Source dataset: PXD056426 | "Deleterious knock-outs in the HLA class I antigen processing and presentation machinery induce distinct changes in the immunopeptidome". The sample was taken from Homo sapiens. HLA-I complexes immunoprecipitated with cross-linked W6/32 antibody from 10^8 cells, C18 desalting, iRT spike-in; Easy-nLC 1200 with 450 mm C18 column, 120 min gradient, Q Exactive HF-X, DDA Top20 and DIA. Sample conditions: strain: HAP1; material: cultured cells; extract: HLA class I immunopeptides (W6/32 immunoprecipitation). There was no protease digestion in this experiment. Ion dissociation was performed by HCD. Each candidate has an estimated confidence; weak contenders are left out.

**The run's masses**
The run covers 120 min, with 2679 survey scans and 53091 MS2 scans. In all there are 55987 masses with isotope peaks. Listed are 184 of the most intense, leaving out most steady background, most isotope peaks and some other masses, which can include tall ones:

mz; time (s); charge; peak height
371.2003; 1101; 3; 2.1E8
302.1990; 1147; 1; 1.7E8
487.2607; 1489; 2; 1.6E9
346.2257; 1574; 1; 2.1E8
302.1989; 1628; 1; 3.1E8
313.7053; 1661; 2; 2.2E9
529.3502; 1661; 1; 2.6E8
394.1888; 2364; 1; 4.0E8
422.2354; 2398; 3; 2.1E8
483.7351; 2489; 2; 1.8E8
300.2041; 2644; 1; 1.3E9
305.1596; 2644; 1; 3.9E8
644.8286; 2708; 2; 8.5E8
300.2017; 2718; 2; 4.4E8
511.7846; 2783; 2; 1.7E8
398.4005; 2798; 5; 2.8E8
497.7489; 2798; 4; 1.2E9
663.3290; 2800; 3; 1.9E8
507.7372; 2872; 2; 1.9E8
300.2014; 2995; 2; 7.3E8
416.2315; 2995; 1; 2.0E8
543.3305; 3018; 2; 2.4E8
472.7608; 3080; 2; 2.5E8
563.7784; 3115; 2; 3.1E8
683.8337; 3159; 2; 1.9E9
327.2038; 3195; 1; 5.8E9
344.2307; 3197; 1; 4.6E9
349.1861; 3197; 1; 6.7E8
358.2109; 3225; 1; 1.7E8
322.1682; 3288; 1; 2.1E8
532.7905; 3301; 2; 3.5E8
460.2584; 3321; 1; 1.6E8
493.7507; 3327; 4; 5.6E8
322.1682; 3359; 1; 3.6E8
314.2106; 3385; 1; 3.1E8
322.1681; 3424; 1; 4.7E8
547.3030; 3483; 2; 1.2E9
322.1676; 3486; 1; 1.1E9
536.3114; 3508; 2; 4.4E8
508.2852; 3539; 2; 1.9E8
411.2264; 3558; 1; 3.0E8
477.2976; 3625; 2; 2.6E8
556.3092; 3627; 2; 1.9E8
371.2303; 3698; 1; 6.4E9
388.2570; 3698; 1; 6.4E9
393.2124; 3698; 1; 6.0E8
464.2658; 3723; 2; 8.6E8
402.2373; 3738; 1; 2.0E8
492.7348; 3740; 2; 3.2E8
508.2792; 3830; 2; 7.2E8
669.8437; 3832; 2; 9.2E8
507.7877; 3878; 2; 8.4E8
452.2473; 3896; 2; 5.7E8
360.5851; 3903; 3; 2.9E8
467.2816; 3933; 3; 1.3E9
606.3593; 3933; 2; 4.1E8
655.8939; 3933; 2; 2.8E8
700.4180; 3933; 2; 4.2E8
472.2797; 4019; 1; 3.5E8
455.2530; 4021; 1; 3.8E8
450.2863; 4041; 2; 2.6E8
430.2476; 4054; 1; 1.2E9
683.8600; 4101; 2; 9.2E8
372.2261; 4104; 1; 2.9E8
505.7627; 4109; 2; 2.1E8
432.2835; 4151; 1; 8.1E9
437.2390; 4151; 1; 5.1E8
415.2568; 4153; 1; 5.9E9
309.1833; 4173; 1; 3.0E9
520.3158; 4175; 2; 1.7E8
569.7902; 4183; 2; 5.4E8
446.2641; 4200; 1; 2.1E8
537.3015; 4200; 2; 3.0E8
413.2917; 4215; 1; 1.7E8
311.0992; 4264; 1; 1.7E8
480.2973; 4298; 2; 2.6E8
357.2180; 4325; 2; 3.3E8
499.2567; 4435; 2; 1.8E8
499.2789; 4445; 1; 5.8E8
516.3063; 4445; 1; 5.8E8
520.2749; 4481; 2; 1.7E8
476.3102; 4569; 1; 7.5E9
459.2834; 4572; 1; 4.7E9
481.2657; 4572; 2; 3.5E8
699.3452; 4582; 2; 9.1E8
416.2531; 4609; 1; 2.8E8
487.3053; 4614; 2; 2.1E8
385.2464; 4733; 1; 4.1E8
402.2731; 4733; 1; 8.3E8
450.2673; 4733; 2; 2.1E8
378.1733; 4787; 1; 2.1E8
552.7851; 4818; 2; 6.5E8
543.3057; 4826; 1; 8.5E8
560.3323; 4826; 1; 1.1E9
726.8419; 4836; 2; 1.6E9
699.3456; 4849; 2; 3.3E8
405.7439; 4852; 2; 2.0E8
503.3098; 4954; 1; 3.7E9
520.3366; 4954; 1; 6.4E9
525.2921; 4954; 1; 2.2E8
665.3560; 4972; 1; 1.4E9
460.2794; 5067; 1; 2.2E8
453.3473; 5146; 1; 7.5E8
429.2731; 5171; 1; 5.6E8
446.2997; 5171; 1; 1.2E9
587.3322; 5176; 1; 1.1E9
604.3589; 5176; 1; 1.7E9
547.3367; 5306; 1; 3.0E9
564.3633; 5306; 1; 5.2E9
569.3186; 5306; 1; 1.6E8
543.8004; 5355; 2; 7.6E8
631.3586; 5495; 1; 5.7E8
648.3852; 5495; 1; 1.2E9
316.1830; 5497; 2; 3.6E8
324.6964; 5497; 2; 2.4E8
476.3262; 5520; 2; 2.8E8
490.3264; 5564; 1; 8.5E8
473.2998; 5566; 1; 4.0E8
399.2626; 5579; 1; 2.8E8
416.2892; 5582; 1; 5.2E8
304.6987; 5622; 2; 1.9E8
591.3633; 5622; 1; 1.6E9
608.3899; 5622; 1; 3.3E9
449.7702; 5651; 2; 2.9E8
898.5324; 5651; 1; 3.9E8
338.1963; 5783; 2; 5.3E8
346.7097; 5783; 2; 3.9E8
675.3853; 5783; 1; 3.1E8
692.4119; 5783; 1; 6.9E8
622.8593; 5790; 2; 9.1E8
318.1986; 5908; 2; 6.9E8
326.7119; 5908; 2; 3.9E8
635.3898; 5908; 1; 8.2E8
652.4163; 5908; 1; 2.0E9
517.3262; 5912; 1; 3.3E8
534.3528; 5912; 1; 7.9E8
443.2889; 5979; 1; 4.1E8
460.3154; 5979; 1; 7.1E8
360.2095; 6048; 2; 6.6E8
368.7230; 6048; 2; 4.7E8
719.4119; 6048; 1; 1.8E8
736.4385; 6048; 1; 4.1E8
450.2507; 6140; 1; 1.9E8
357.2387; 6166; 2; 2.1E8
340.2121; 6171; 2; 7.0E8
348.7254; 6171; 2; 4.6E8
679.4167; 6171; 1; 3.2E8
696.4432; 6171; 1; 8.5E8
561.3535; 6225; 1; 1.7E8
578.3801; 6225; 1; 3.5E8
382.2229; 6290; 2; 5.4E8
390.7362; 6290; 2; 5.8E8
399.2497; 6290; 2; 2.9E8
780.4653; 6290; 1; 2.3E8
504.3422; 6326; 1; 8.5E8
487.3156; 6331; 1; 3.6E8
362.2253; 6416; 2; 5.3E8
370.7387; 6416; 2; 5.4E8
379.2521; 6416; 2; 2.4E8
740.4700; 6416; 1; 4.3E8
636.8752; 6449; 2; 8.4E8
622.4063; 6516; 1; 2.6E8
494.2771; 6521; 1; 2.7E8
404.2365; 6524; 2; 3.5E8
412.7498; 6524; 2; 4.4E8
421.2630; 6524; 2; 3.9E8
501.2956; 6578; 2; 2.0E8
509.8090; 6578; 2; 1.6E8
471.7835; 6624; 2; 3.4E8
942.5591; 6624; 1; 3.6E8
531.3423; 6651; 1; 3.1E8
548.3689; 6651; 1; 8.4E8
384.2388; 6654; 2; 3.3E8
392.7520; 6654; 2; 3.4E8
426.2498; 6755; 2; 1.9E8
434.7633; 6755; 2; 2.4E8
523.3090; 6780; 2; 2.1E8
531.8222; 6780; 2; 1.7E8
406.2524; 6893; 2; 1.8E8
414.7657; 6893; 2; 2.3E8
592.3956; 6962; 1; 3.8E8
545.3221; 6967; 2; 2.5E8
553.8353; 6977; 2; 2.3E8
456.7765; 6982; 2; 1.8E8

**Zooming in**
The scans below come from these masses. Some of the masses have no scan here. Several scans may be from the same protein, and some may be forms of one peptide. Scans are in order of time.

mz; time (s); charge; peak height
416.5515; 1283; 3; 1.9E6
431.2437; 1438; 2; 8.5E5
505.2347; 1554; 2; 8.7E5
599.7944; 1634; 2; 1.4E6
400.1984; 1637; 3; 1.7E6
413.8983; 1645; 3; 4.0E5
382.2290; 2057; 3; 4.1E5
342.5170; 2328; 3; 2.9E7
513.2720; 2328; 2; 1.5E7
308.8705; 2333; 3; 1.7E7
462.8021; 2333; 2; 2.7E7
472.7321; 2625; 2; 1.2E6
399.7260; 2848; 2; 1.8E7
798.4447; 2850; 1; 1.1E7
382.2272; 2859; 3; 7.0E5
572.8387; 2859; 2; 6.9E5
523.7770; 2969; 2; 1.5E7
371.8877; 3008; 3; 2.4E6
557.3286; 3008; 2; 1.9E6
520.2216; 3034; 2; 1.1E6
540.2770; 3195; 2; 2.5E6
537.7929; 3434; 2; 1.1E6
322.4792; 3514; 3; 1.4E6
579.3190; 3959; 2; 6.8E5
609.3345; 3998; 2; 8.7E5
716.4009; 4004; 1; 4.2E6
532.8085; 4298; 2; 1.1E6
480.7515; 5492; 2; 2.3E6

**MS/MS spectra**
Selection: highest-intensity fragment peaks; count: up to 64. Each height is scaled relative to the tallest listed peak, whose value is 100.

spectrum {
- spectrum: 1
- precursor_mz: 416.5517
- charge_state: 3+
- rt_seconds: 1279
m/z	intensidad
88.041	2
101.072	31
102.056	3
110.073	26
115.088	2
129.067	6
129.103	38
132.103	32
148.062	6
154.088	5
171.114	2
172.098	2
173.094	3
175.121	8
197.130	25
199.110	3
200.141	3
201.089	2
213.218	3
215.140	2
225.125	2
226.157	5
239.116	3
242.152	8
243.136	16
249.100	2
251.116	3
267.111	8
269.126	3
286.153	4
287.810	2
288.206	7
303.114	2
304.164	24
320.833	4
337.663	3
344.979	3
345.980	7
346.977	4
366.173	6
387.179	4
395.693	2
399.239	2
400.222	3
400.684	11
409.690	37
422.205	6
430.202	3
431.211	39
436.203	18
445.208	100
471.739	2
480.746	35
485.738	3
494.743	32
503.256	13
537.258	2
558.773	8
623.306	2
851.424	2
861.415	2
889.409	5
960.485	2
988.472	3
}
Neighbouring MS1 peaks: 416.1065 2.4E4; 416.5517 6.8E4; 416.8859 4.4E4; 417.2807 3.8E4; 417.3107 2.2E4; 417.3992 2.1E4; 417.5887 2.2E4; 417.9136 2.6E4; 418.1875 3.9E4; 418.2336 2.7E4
Leading candidate: HENRHGSAVQI (secure)
Interpreted peaks:
ion	m/z
imm(Q)	101.072
imm(E)	102.056
imm(H)	110.073
y1	132.103
int(AV)	171.114
a2	239.116
y2-H2O	242.152
y2-NH3	243.136
b2-H2O	249.100
b2	267.111
b5^2	337.663
b6^2	366.173
b7-H2O^2	400.684
b7^2	409.690
b8-H2O^2	436.203
b8^2	445.208
b9-H2O^2	485.738
b9^2	494.743
b4	537.258
b10^2	558.773
a8	861.415
b8	889.409
a9	960.485
b9	988.472

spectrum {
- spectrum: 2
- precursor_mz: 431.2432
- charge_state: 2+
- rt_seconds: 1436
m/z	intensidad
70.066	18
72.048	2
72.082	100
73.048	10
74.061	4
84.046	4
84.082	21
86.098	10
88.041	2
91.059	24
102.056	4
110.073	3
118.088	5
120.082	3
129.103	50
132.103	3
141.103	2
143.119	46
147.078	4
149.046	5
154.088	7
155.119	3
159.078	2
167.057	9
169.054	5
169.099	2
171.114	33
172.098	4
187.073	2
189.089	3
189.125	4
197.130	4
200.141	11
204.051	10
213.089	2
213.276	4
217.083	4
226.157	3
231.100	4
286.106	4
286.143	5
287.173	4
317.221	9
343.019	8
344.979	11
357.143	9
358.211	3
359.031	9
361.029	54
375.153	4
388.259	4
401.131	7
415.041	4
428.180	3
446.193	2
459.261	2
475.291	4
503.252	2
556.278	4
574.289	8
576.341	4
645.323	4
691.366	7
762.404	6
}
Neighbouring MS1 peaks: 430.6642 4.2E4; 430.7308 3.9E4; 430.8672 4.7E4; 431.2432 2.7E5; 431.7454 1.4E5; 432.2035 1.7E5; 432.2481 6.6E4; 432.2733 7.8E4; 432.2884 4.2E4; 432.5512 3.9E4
Leading candidate: VADTSAKAV (secure)
Interpreted peaks:
ion	m/z
imm(V)	72.082
imm(T)	74.061
imm(K-NH3)	84.082
imm(D)	88.041
y1	118.088
a2	143.119
b2	171.114
y2	189.125
b3	286.143
int(SAK)	287.173
y3	317.221
int(SAKA)	358.211
int(ADTS)	375.153
y4	388.259
y5	475.291
y6	576.341
y7	691.366
y8	762.404

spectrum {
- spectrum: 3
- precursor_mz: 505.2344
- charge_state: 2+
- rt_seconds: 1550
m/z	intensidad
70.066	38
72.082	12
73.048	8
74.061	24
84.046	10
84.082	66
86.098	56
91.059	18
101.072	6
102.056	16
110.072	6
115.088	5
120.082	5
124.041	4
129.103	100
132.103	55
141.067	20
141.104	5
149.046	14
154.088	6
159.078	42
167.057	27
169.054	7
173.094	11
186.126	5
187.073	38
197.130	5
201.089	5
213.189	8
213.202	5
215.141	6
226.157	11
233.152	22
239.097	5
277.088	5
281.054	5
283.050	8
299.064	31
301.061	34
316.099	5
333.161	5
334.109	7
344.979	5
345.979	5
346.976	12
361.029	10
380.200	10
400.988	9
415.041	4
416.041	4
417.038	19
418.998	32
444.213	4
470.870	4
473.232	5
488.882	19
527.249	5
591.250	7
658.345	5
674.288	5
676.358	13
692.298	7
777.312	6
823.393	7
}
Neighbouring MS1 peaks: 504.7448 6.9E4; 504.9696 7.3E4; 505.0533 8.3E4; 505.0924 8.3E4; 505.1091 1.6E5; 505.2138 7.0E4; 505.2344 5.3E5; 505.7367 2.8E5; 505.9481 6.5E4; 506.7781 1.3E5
Leading candidate: GEM[+15.9949]GKEETL (secure)
Interpreted peaks:
ion	m/z
imm(T)	74.061
imm(E-H2O)	84.046
imm(K-NH3)	84.082
imm(L/I)	86.098
imm(E)	102.056
y1	132.103
a2	159.078
b2	187.073
y2-H2O	215.141
y2	233.152
b3-H2O	316.099
int(M[+15.9949]GK)	333.161
b3	334.109
int(GKEE)	444.213
y4-H2O	473.232
y6-H2O	658.345
y6	676.358
b7	777.312
y7	823.393

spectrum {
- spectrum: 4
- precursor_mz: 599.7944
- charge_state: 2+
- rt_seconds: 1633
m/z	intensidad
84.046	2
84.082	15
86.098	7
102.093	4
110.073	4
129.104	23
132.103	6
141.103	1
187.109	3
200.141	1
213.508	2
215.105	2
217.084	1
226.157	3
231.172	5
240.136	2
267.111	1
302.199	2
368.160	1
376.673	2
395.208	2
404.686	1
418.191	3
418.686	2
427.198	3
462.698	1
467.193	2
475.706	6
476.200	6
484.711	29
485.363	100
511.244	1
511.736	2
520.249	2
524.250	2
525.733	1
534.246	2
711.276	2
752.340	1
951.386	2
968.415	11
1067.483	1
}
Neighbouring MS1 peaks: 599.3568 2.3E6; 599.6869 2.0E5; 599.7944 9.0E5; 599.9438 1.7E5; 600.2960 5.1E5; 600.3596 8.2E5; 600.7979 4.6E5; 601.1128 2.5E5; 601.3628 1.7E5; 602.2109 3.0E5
Leading candidate: KEHENNTDVL (secure)
Interpreted peaks:
ion	m/z
imm(E-H2O)	84.046
imm(K-NH3)	84.082
imm(L/I)	86.098
imm(H)	110.073
y1	132.103
y2	231.172
b2-H2O	240.136
b6-NH3^2	368.160
b6^2	376.673
b3	395.208
b7-H2O^2	418.191
b7-NH3^2	418.686
b7^2	427.198
b8-H2O^2	475.706
b8-NH3^2	476.200
b8^2	484.711
b4	524.250
b9-NH3^2	525.733
b9^2	534.246
b6	752.340
b8-NH3	951.386
b8	968.415
b9	1067.483

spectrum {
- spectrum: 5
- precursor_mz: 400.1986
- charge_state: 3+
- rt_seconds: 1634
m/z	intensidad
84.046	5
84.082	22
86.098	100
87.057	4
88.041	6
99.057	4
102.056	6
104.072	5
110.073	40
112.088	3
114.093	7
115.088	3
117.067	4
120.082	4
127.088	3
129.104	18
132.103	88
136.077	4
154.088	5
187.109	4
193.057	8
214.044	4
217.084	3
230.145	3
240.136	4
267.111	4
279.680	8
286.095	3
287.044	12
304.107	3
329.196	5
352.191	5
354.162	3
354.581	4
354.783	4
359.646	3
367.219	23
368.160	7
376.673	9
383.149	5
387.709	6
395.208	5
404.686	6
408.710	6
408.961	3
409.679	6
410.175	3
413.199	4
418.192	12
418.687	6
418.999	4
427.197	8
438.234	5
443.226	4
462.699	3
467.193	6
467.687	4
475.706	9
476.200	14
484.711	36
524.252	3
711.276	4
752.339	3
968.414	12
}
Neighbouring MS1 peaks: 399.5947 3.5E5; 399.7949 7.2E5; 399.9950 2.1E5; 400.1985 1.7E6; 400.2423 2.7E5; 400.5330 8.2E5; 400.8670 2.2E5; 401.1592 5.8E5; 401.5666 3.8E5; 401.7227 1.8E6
The same neutral mass as scan 4, in a different charge state and at about the same time. Shared peaks include scan 4's b3, b4, b6, b6^2, b7^2, b8, b8^2 and y1.
Leading candidate: KEHENNTDVL (secure)
Interpreted peaks:
ion	m/z
imm(E-H2O)	84.046
imm(K-NH3)	84.082
imm(L/I)	86.098
imm(N)	87.057
imm(D)	88.041
imm(E)	102.056
imm(H)	110.073
y1-H2O	114.093
y1	132.103
int(TD)	217.084
b2-H2O	240.136
int(EH)	267.111
b6-NH3^2	368.160
b6^2	376.673
b3	395.208
b7-H2O^2	418.192
b7-NH3^2	418.687
b7^2	427.197
b8-H2O^2	475.706
b8-NH3^2	476.200
b8^2	484.711
b4	524.252
b6	752.339
b8	968.414

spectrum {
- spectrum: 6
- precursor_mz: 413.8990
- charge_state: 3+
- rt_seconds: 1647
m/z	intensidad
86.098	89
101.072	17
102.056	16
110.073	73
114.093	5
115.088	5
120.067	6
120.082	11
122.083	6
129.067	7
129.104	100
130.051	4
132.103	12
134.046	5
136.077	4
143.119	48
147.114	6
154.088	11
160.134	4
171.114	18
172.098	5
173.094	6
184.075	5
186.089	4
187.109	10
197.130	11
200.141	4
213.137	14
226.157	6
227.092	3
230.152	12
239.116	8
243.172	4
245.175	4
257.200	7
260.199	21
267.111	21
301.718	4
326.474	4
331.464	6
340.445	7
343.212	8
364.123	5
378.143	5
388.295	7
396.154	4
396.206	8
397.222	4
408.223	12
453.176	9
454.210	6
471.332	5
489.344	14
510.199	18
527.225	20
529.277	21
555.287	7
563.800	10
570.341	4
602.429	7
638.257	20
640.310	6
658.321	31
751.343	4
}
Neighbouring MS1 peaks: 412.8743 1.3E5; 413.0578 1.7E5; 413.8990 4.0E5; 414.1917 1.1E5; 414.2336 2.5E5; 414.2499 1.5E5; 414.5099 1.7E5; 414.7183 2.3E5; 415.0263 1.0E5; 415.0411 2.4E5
Leading candidate: HEEGGQLTKKL (secure)
Interpreted peaks:
ion	m/z
imm(L/I)	86.098
imm(Q)	101.072
imm(E)	102.056
imm(H)	110.073
y1-H2O	114.093
y1	132.103
int(GQ)	186.089
b4^2	227.092
int(TK)	230.152
a2	239.116
y2-NH3	243.172
y4^2	245.175
int(KK)	257.200
y2	260.199
b2	267.111
y5^2	301.718
b3-H2O	378.143
y3	388.295
b3	396.154
precursor-NH3^3	408.223
b4	453.176
y4-H2O	471.332
y4	489.344
b5	510.199
y5	602.429
b6	638.257
b7	751.343

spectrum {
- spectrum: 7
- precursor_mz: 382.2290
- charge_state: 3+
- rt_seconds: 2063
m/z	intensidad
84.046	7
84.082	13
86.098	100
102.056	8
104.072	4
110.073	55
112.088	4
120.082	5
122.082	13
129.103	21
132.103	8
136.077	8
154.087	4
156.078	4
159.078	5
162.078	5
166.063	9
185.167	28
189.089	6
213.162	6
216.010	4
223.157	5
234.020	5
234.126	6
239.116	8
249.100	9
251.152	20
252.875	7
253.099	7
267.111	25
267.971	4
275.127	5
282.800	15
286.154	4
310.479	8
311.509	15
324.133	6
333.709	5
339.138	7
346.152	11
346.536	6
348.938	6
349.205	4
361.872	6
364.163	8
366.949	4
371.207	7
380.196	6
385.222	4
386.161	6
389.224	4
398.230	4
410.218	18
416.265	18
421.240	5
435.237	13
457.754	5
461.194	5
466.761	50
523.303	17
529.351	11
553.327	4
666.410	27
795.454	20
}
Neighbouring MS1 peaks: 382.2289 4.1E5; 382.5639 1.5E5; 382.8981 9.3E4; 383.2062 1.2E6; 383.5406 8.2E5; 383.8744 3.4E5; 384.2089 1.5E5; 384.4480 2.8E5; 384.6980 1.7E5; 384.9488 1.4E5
Leading candidate: VLHEHIQRL (secure)
Interpreted peaks:
ion	m/z
imm(E-H2O)	84.046
imm(L/I)	86.098
imm(E)	102.056
imm(H)	110.073
imm(R-NH3)	112.088
y1	132.103
a2	185.167
b2	213.162
int(LH-CO)	223.157
int(HE-CO)	239.116
int(HE-H2O)	249.100
int(LH)	251.152
int(HE)	267.111
y7^3	311.509
y5^2	333.709
y8^3	349.205
int(LHE)	380.196
y6-H2O^2	389.224
y6^2	398.230
y3	416.265
y7-H2O^2	457.754
y7^2	466.761
y8^2	523.303
y4	529.351
y5	666.410
y6	795.454

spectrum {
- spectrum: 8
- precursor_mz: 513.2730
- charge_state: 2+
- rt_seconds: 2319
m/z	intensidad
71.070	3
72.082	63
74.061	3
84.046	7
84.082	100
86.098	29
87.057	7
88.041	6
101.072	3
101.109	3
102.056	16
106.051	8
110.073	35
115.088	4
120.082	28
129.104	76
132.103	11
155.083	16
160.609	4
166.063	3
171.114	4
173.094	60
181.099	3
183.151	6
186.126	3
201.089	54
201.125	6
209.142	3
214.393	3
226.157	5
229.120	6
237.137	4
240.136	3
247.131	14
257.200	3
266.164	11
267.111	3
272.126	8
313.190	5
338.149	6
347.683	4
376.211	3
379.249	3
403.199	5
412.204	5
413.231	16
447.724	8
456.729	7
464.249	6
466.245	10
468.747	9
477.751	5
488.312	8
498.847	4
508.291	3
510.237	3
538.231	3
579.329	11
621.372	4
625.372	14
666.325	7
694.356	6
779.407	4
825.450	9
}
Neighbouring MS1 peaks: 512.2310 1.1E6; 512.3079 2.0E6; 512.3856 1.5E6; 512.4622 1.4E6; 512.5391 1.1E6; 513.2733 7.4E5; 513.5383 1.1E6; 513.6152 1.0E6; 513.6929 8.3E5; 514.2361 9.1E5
Leading candidate: AEAEHKIDL (secure)
Interpreted peaks:
ion	m/z
imm(E-H2O)	84.046
imm(K-NH3)	84.082
imm(L/I)	86.098
imm(D)	88.041
imm(K)	101.109
imm(E)	102.056
imm(H)	110.073
y1	132.103
a2	173.094
b2	201.089
y2-H2O	229.120
y2	247.131
b3	272.126
y5^2	313.190
int(AEH)	338.149
int(HKI)	379.249
y7^2	413.231
b8^2	447.724
int(AEHK)	466.245
y8-H2O^2	468.747
y8^2	477.751
y4	488.312
int(EHKI)	508.291
a5	510.237
b5	538.231
y5	625.372
b6	666.325
b7	779.407
y7	825.450

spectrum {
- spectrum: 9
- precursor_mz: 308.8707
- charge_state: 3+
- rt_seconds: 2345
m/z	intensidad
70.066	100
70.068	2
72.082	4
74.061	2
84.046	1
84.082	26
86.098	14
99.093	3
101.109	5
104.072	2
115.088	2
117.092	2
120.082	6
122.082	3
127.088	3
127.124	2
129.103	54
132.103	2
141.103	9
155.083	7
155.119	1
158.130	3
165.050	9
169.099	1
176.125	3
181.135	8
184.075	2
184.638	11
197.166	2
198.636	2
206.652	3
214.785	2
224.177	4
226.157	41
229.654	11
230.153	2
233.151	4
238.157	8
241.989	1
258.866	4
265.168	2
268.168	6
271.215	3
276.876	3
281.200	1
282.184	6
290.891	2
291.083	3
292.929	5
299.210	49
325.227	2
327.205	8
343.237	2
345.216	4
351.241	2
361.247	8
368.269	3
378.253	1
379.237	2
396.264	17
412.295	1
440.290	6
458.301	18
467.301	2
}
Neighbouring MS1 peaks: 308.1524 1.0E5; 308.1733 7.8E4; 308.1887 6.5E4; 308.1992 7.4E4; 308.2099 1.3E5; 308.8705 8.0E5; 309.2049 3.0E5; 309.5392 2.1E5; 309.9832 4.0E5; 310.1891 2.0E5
Leading candidate: KLGPAPKTL (secure)
Interpreted peaks:
ion	m/z
imm(P)	70.066
imm(T)	74.061
imm(K-NH3)	84.082
imm(L/I)	86.098
a1	101.109
int(GP-CO)	127.088
y1	132.103
b3-H2O^2	141.103
int(GP)	155.083
int(PA)	169.099
b4^2	198.636
b2-H2O	224.177
int(PK)	226.157
y4^2	229.654
int(KT)	230.153
y2	233.151
int(LGP)	268.168
a3	271.215
b3-H2O	281.200
b3-NH3	282.184
b3	299.210
int(PKT)	327.205
y3-H2O	343.237
y3	361.247
a4	368.269
b4-H2O	378.253
b4-NH3	379.237
b4	396.264
y4-H2O	440.290
y4	458.301
b5	467.301

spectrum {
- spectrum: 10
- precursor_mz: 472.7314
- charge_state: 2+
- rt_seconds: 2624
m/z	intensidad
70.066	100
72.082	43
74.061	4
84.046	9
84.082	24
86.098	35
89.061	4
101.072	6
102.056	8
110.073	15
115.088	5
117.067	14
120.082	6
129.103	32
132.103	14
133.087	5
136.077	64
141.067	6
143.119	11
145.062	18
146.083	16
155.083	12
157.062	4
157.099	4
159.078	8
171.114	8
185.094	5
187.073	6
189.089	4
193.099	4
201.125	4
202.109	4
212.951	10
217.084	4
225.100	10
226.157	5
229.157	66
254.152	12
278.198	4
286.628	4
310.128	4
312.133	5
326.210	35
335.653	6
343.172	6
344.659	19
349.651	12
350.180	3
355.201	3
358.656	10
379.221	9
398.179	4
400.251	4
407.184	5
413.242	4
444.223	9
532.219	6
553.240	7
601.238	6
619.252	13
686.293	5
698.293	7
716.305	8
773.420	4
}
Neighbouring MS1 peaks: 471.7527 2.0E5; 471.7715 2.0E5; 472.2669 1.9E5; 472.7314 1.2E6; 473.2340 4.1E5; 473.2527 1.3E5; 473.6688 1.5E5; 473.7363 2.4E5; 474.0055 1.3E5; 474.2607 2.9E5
Leading candidate: SGYSHSPPL (secure)
Interpreted peaks:
ion	m/z
imm(P)	70.066
imm(L/I)	86.098
imm(H)	110.073
a2	117.067
y1	132.103
imm(Y)	136.077
b2	145.062
int(SP-CO)	157.099
int(SP)	185.094
int(SH)	225.100
y2	229.157
b6^2	310.128
int(SHS)	312.133
y3	326.210
b7-H2O^2	349.651
b7^2	358.656
b8-H2O^2	398.179
b8^2	407.184
y4	413.242
b5	532.219
b6-H2O	601.238
b6	619.252
b7-H2O	698.293
b7	716.305

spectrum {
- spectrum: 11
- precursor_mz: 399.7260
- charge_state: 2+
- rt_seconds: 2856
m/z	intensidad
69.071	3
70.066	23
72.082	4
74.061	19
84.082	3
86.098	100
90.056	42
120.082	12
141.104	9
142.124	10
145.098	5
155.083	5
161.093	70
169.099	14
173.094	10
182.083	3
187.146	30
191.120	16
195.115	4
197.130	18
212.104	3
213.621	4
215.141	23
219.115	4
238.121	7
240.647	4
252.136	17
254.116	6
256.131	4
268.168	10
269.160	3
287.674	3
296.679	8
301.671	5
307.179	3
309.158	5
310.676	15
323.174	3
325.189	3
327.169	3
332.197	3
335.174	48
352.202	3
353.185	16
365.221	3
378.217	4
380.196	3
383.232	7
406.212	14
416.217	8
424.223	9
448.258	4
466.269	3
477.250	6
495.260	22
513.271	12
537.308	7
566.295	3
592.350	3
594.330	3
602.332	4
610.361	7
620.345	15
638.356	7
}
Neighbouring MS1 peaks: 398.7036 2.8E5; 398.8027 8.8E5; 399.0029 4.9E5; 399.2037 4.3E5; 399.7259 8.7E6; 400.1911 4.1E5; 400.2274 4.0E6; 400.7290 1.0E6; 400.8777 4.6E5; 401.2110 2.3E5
Leading candidate: ITAPPGTAA (secure)
Interpreted peaks:
ion	m/z
imm(P)	70.066
imm(T)	74.061
imm(L/I)	86.098
y1	90.056
int(AP-CO)	141.104
int(TA-CO)	145.098
int(PG)	155.083
y2	161.093
int(AP)	169.099
int(TA)	173.094
a2	187.146
int(PP)	195.115
b2-H2O	197.130
b2	215.141
int(PGT-H2O)	238.121
int(PPG)	252.136
int(PGT)	256.131
b3-H2O	268.168
int(APPG)	323.174
int(PGTA)	327.169
int(PPGT)	353.185
b4-H2O	365.221
b4	383.232
y5	416.217
int(PPGTA)	424.223
y6-H2O	495.260
y6	513.271
b6	537.308
y7-H2O	566.295
a7	610.361
b7-H2O	620.345
b7	638.356

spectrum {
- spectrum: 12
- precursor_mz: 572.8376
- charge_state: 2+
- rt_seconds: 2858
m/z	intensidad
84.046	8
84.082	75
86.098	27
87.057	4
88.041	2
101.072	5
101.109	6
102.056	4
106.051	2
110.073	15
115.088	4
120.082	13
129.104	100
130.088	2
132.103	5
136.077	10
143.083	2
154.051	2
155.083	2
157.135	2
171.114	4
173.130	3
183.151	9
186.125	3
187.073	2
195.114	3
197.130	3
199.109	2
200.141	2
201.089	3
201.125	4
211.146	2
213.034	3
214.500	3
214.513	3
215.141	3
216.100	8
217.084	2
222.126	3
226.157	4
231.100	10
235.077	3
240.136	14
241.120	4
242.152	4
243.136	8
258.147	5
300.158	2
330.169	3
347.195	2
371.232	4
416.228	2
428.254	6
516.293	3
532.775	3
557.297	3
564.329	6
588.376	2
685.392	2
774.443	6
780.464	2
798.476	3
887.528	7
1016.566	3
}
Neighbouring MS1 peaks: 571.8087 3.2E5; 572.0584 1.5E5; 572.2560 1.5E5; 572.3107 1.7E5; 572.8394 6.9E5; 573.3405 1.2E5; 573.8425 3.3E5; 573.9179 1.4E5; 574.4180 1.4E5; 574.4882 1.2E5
Leading candidate: KELGEKISQL (secure)
Interpreted peaks:
ion	m/z
imm(E-H2O)	84.046
imm(K-NH3)	84.082
imm(L/I)	86.098
imm(Q)	101.072
a1	101.109
imm(E)	102.056
y1	132.103
b2-H2O	240.136
b2-NH3	241.120
y2-H2O	242.152
y2-NH3	243.136
b2	258.147
int(ELG)	300.158
y3-NH3	330.169
y3	347.195
b3	371.232
b4	428.254
b5	557.297
precursor-NH3^2	564.329
y5	588.376
b6	685.392
y7	774.443
b7-H2O	780.464
b7	798.476
y8	887.528
y9	1016.566

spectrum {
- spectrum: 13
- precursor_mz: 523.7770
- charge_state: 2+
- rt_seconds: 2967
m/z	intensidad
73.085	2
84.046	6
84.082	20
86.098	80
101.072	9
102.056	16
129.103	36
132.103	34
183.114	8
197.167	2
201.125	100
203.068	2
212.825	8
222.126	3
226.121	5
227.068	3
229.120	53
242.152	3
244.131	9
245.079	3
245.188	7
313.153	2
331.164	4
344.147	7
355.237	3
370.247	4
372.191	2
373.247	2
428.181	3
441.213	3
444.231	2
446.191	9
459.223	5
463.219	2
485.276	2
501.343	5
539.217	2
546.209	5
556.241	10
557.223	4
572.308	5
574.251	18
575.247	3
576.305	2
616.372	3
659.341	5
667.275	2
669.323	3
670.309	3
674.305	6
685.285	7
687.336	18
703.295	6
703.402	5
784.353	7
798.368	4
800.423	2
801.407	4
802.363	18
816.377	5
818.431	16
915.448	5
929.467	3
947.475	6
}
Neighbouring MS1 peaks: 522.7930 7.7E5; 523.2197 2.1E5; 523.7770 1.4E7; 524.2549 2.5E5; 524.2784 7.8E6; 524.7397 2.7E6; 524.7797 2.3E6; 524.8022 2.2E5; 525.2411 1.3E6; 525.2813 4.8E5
Leading candidate: VEDSDKQLL (secure)
Interpreted peaks:
ion	m/z
imm(E-H2O)	84.046
imm(K-NH3)	84.082
imm(L/I)	86.098
imm(Q)	101.072
imm(E)	102.056
y1	132.103
a2	201.125
int(DS)	203.068
int(ED-H2O)	227.068
b2	229.120
int(QL)	242.152
int(DK)	244.131
int(ED)	245.079
y2	245.188
int(SDK-H2O)	313.153
int(SDK)	331.164
b3	344.147
y3-H2O	355.237
int(KQL)	370.247
int(DKQ)	372.191
y3	373.247
int(DSDK)	446.191
int(SDKQ)	459.223
int(DKQL)	485.276
y4	501.343
b5	546.209
y5	616.372
b6	674.305
y6	703.402
b7-H2O	784.353
y7-H2O	800.423
y7-NH3	801.407
b7	802.363
y7	818.431
b8	915.448
y8-H2O	929.467
y8	947.475

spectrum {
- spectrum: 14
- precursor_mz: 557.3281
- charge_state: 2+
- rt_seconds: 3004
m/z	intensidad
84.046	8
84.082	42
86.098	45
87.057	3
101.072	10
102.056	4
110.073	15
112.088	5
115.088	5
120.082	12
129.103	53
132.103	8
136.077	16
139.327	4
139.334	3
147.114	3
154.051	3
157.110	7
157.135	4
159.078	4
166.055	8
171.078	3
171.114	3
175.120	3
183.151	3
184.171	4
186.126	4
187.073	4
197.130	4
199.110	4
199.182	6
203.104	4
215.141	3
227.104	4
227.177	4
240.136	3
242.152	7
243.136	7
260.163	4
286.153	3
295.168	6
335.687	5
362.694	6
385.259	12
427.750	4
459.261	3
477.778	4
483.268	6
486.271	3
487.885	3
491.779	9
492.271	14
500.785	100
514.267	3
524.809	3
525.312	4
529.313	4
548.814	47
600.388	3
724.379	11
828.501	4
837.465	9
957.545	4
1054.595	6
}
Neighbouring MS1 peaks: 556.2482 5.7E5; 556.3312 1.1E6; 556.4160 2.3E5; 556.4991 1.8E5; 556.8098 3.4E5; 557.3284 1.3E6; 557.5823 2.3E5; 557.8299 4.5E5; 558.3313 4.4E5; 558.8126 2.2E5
Leading candidate: REVERALQL (secure)
Interpreted peaks:
ion	m/z
imm(E-H2O)	84.046
imm(L/I)	86.098
imm(Q)	101.072
imm(E)	102.056
imm(R-NH3)	112.088
y1	132.103
y2-H2O	242.152
y2-NH3	243.136
y2	260.163
b2	286.153
b5^2	335.687
b6-NH3^2	362.694
b7^2	427.750
b8-NH3^2	483.268
a4	486.271
b8^2	491.779
b4	514.267
precursor-NH3^2	548.814
y5	600.388
b6-NH3	724.379
y7	828.501
b7-NH3	837.465
y8	957.545

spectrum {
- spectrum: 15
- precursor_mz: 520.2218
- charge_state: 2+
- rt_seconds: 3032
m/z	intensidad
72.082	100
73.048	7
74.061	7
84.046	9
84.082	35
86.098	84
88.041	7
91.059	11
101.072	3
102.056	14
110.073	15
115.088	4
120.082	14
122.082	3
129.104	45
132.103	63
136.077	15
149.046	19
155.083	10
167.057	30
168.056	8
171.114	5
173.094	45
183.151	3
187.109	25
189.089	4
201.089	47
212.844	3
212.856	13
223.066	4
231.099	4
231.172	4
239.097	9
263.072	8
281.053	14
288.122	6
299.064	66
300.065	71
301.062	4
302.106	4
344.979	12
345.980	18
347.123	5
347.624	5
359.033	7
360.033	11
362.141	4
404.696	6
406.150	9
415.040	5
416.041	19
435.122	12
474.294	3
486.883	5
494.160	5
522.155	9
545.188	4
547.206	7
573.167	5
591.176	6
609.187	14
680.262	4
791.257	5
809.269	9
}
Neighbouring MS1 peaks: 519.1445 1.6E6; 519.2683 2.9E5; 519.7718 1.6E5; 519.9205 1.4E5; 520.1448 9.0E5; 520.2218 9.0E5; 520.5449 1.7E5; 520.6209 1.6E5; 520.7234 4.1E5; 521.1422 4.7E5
Leading candidate: AESSGDM[+15.9949]DVL (secure)
Interpreted peaks:
ion	m/z
imm(V)	72.082
imm(E-H2O)	84.046
imm(L/I)	86.098
imm(D)	88.041
imm(E)	102.056
y1	132.103
a2	173.094
b2	201.089
y2	231.172
b3	288.122
int(SSGD)	347.123
int(M[+15.9949]DV)	362.141
int(GDM[+15.9949]D)	435.122
b6	547.206
b8-H2O	791.257
b8	809.269

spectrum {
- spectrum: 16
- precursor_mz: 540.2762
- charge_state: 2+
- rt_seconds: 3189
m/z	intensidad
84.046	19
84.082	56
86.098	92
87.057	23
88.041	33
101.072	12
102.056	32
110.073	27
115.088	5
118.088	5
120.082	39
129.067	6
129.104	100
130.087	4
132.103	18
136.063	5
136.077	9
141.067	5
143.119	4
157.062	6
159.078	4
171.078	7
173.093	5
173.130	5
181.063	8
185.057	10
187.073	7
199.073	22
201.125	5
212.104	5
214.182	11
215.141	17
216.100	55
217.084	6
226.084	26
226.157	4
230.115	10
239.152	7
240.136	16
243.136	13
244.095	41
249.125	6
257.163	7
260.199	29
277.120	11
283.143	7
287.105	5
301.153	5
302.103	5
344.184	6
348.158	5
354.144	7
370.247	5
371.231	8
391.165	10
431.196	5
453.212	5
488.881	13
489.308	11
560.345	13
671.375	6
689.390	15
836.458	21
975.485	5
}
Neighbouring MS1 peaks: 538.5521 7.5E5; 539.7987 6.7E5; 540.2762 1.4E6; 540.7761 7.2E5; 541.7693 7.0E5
Leading candidate: NEFEATQKL (secure)
Interpreted peaks:
ion	m/z
imm(E-H2O)	84.046
imm(K-NH3)	84.082
imm(L/I)	86.098
a1	87.057
imm(Q)	101.072
imm(E)	102.056
imm(F)	120.082
y1	132.103
int(AT)	173.093
int(TQ-H2O)	212.104
a2	216.100
b2-H2O	226.084
int(TQ)	230.115
b2	244.095
int(EF-CO)	249.125
int(QK)	257.163
y2	260.199
int(EF)	277.120
int(ATQ-H2O)	283.143
int(ATQ)	301.153
int(FEA)	348.158
y3-H2O	370.247
y3-NH3	371.231
b3	391.165
y4	489.308
y5	560.345
y6-H2O	671.375
y6	689.390
y7	836.458

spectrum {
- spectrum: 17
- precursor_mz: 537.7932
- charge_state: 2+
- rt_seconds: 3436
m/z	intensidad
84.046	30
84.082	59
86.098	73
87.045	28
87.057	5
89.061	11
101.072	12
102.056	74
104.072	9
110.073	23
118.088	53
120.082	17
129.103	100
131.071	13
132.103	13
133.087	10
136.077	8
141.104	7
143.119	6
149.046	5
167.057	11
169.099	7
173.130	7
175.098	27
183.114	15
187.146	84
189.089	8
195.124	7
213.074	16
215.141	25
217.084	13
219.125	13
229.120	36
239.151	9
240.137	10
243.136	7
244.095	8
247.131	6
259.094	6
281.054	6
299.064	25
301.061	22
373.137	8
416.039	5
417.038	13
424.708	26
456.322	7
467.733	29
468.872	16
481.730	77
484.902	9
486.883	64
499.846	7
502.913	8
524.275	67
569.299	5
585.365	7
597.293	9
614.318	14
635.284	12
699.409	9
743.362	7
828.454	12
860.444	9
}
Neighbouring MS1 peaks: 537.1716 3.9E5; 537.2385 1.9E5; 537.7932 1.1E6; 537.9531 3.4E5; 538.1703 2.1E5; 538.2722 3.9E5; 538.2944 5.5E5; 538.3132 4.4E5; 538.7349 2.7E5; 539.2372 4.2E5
Leading candidate: TLKIENEEV (secure)
Interpreted peaks:
ion	m/z
imm(E-H2O)	84.046
imm(K-NH3)	84.082
imm(L/I)	86.098
imm(N)	87.057
imm(E)	102.056
y1	118.088
a2	187.146
b2	215.141
y2-H2O	229.120
y2	247.131
int(ENE)	373.137
b4	456.322
b5	585.365
b6	699.409
b7	828.454
y7	860.444

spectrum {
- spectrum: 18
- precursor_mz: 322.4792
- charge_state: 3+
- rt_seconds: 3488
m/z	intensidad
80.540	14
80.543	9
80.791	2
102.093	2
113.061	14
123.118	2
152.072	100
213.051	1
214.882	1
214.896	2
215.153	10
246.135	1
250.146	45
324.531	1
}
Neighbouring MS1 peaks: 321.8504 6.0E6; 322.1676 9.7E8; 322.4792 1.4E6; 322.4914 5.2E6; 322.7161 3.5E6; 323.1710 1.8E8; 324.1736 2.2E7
Leading candidate: SQSSWSHF (uncertain)
Interpreted peaks:
ion	m/z
y2^2	152.072

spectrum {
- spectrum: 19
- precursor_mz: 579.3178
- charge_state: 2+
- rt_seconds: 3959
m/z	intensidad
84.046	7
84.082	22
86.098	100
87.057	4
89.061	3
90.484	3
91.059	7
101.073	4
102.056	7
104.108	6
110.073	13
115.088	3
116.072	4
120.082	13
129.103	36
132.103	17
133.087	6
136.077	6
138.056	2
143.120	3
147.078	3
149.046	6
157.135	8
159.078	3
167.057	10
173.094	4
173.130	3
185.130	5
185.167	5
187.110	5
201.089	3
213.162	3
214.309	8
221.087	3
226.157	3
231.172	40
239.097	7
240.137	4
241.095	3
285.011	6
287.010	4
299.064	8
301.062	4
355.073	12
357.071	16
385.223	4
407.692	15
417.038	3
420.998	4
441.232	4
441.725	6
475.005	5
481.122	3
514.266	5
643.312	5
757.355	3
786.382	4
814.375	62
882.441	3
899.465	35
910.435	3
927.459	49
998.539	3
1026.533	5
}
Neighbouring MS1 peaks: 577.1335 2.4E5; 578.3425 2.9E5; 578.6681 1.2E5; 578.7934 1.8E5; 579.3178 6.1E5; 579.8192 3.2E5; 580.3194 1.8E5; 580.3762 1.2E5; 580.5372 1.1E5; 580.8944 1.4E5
Leading candidate: REVEENGIVL (secure)
Interpreted peaks:
ion	m/z
imm(E-H2O)	84.046
imm(L/I)	86.098
imm(N)	87.057
imm(E)	102.056
y1	132.103
y2-H2O	213.162
y2	231.172
b3	385.223
b7^2	407.692
b4	514.266
b5	643.312
b6	757.355
a7	786.382
b7	814.375
a8	899.465
b8-NH3	910.435
b8	927.459
a9	998.539
b9	1026.533

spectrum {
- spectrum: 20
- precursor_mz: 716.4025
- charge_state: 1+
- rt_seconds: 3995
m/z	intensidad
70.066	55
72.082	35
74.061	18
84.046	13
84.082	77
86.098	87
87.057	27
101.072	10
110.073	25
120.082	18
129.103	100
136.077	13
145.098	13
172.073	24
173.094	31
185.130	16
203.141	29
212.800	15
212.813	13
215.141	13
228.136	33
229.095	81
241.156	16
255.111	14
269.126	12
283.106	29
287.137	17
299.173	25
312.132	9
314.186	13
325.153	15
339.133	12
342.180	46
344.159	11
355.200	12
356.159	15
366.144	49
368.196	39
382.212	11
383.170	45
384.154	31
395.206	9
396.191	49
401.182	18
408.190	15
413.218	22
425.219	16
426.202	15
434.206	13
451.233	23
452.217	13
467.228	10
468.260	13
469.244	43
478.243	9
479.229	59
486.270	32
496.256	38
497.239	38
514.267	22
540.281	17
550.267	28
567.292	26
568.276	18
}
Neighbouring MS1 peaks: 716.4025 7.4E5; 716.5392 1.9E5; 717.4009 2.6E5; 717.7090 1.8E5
Leading candidate: TANGGLAL (secure)
Interpreted peaks:
ion	m/z
a1	74.061
imm(L/I)	86.098
imm(N)	87.057
a2	145.098
b2	173.094
y2-H2O	185.130
y2	203.141
int(GGL)	228.136
int(NGG)	229.095
b3	287.137
int(GGLA)	299.173
int(NGGL)	342.180
b4	344.159
b5-H2O	383.170
b5-NH3	384.154
b5	401.182
a6	486.270
b6-H2O	496.256
b6-NH3	497.239
b6	514.267
b7-H2O	567.292
b7-NH3	568.276

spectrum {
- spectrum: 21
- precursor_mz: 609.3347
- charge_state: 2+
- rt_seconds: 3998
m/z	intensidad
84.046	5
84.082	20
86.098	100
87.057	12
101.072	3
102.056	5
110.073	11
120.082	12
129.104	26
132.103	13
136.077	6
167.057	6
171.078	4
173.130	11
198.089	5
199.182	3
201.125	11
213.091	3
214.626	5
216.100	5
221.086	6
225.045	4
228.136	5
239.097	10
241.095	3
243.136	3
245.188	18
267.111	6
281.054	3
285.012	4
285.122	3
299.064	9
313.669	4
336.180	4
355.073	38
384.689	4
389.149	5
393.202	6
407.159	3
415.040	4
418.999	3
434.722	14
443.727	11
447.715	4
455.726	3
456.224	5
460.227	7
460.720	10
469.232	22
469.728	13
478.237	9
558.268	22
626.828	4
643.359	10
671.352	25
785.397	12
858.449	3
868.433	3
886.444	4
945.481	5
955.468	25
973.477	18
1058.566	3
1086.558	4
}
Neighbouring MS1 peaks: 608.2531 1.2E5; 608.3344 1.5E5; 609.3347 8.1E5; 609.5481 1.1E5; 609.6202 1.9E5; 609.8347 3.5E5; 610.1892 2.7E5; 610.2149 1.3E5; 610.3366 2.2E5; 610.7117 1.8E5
Leading candidate: RETGNINTSLL (secure)
Interpreted peaks:
ion	m/z
imm(E-H2O)	84.046
imm(L/I)	86.098
imm(N)	87.057
imm(E)	102.056
y1	132.103
int(SL-CO)	173.130
int(NT-H2O)	198.089
int(SL)	201.125
int(NT)	216.100
int(NI)	228.136
y2	245.188
b6^2	336.180
b7-NH3^2	384.689
b7^2	393.202
b8-H2O^2	434.722
b8^2	443.727
b9-H2O^2	478.237
b5	558.268
a6	643.359
b6	671.352
b7	785.397
a8	858.449
b8-H2O	868.433
b8	886.444
a9	945.481
b9-H2O	955.468
b9	973.477
a10	1058.566
b10	1086.558

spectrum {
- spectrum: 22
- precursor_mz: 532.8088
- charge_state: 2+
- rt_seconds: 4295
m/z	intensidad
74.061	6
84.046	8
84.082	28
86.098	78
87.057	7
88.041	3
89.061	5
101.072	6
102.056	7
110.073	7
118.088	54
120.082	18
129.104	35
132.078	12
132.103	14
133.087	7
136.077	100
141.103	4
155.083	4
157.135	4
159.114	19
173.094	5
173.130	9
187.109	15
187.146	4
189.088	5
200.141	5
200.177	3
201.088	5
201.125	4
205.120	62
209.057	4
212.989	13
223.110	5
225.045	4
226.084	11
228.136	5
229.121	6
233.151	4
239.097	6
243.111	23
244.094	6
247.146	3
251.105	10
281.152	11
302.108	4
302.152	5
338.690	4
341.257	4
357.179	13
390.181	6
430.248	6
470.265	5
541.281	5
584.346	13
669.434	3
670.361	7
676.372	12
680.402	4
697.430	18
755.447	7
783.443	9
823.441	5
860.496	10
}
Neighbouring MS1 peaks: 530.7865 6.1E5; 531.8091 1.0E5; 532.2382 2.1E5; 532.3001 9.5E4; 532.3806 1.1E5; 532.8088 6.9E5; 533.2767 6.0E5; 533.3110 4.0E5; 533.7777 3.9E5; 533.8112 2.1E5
Leading candidate: KVLNELYSV (secure)
Interpreted peaks:
ion	m/z
imm(E-H2O)	84.046
imm(K-NH3)	84.082
imm(L/I)	86.098
imm(N)	87.057
imm(E)	102.056
y1	118.088
imm(Y)	136.077
y2-H2O	187.109
int(LN-CO)	200.141
a2	200.177
y2	205.120
int(YS-CO)	223.110
int(NE-H2O)	226.084
int(LN)	228.136
int(NE)	244.094
int(YS)	251.105
b3	341.257
int(LNE)	357.179
int(LNEL)	470.265
b5	584.346
a6	669.434
b6-NH3	680.402
b6	697.430
b7	860.496

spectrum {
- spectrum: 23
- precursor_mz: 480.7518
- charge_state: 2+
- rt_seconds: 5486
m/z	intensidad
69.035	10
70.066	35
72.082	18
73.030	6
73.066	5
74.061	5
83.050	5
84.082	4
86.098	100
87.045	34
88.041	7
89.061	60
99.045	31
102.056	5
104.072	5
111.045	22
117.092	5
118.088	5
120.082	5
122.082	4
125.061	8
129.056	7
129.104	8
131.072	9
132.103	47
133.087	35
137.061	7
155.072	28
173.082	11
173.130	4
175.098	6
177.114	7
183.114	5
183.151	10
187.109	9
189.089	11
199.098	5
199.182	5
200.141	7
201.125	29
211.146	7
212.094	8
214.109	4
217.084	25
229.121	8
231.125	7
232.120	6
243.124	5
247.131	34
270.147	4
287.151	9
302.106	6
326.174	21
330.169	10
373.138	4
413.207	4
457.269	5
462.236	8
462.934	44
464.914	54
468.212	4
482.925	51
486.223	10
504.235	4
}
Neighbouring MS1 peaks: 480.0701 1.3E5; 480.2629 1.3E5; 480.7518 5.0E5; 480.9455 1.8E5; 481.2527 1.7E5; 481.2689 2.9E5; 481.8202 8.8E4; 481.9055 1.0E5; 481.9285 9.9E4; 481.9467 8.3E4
Leading candidate: SEISSPIDI (secure)
Interpreted peaks:
ion	m/z
imm(P)	70.066
imm(L/I)	86.098
imm(D)	88.041
imm(E)	102.056
y1	132.103
a2	189.089
b2	217.084
y2-H2O	229.121
y2	247.131
int(PID)	326.174
b3	330.169
int(SPID)	413.207
y4	457.269
b5-H2O	486.223
b5	504.235

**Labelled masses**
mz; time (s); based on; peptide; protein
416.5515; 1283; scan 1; HENRHGSAVQI; PTPRG
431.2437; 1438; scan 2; VADTSAKAV; HAUS7
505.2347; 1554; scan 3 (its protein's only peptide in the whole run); GEM[+15.9949]GKEETL; KIAA1671 (rests on one peptide)
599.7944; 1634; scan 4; KEHENNTDVL; KIF20B
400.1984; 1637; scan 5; KEHENNTDVL; KIF20B
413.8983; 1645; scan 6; HEEGGQLTKKL; CLPB
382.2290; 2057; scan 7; VLHEHIQRL; GAPVD1
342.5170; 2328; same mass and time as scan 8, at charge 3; AEAEHKIDL; COMTD1
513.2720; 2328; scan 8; AEAEHKIDL; COMTD1
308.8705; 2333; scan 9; KLGPAPKTL; HLTF
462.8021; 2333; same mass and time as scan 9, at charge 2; KLGPAPKTL; HLTF
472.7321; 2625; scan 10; SGYSHSPPL; NFIL3
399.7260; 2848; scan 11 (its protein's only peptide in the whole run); ITAPPGTAA; DMAC1 (rests on one peptide)
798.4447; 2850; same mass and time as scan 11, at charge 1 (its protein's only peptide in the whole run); ITAPPGTAA; DMAC1 (rests on one peptide)
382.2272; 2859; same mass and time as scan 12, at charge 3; KELGEKISQL; RBM27
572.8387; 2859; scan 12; KELGEKISQL; RBM27
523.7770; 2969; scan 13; VEDSDKQLL; CLPB
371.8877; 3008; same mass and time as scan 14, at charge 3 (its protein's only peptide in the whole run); REVERALQL; FEM1A (rests on one peptide)
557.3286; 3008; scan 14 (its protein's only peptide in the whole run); REVERALQL; FEM1A (rests on one peptide)
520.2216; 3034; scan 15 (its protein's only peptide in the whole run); AESSGDM[+15.9949]DVL; POLB (rests on one peptide)
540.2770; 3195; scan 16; NEFEATQKL; NFIL3
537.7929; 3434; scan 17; TLKIENEEV; SRGAP2 (or a close relative)
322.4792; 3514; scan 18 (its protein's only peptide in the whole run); SQSSWSHF (uncertain); ICMT, if the peptide is right (rests on one peptide)
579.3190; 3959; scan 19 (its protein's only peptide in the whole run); REVEENGIVL; CERT1 (rests on one peptide)
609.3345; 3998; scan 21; RETGNINTSLL; KIF20B
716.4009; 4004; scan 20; TANGGLAL; SLC1A5
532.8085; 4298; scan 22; KVLNELYSV; SRGAP2 (or a close relative)
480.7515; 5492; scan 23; SEISSPIDI; KIF20B

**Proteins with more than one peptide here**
- Scans 4, 5, 21 and 23: 3 peptides of Kinesin-like protein KIF20B (KIF20B, Q96Q89). These scans cover residues 398-408, 1429-1438 and 1783-1791 of its 1820 residues.
- Scans 6 and 13: 2 peptides of Mitochondrial disaggregase (CLPB, Q9H078). These scans cover residues 433-443 and 653-661 of its 707 residues.
- Scans 10 and 16: 2 peptides of Nuclear factor interleukin-3-regulated protein (NFIL3, Q16649). These scans cover residues 253-261 and 343-351 of its 462 residues.
- Scans 17 and 22: 2 peptides of SLIT-ROBO Rho GTPase-activating protein 2 (SRGAP2, O75044). These scans cover residues 155-163 and 379-387 of its 1071 residues. Each could also come from a close relative.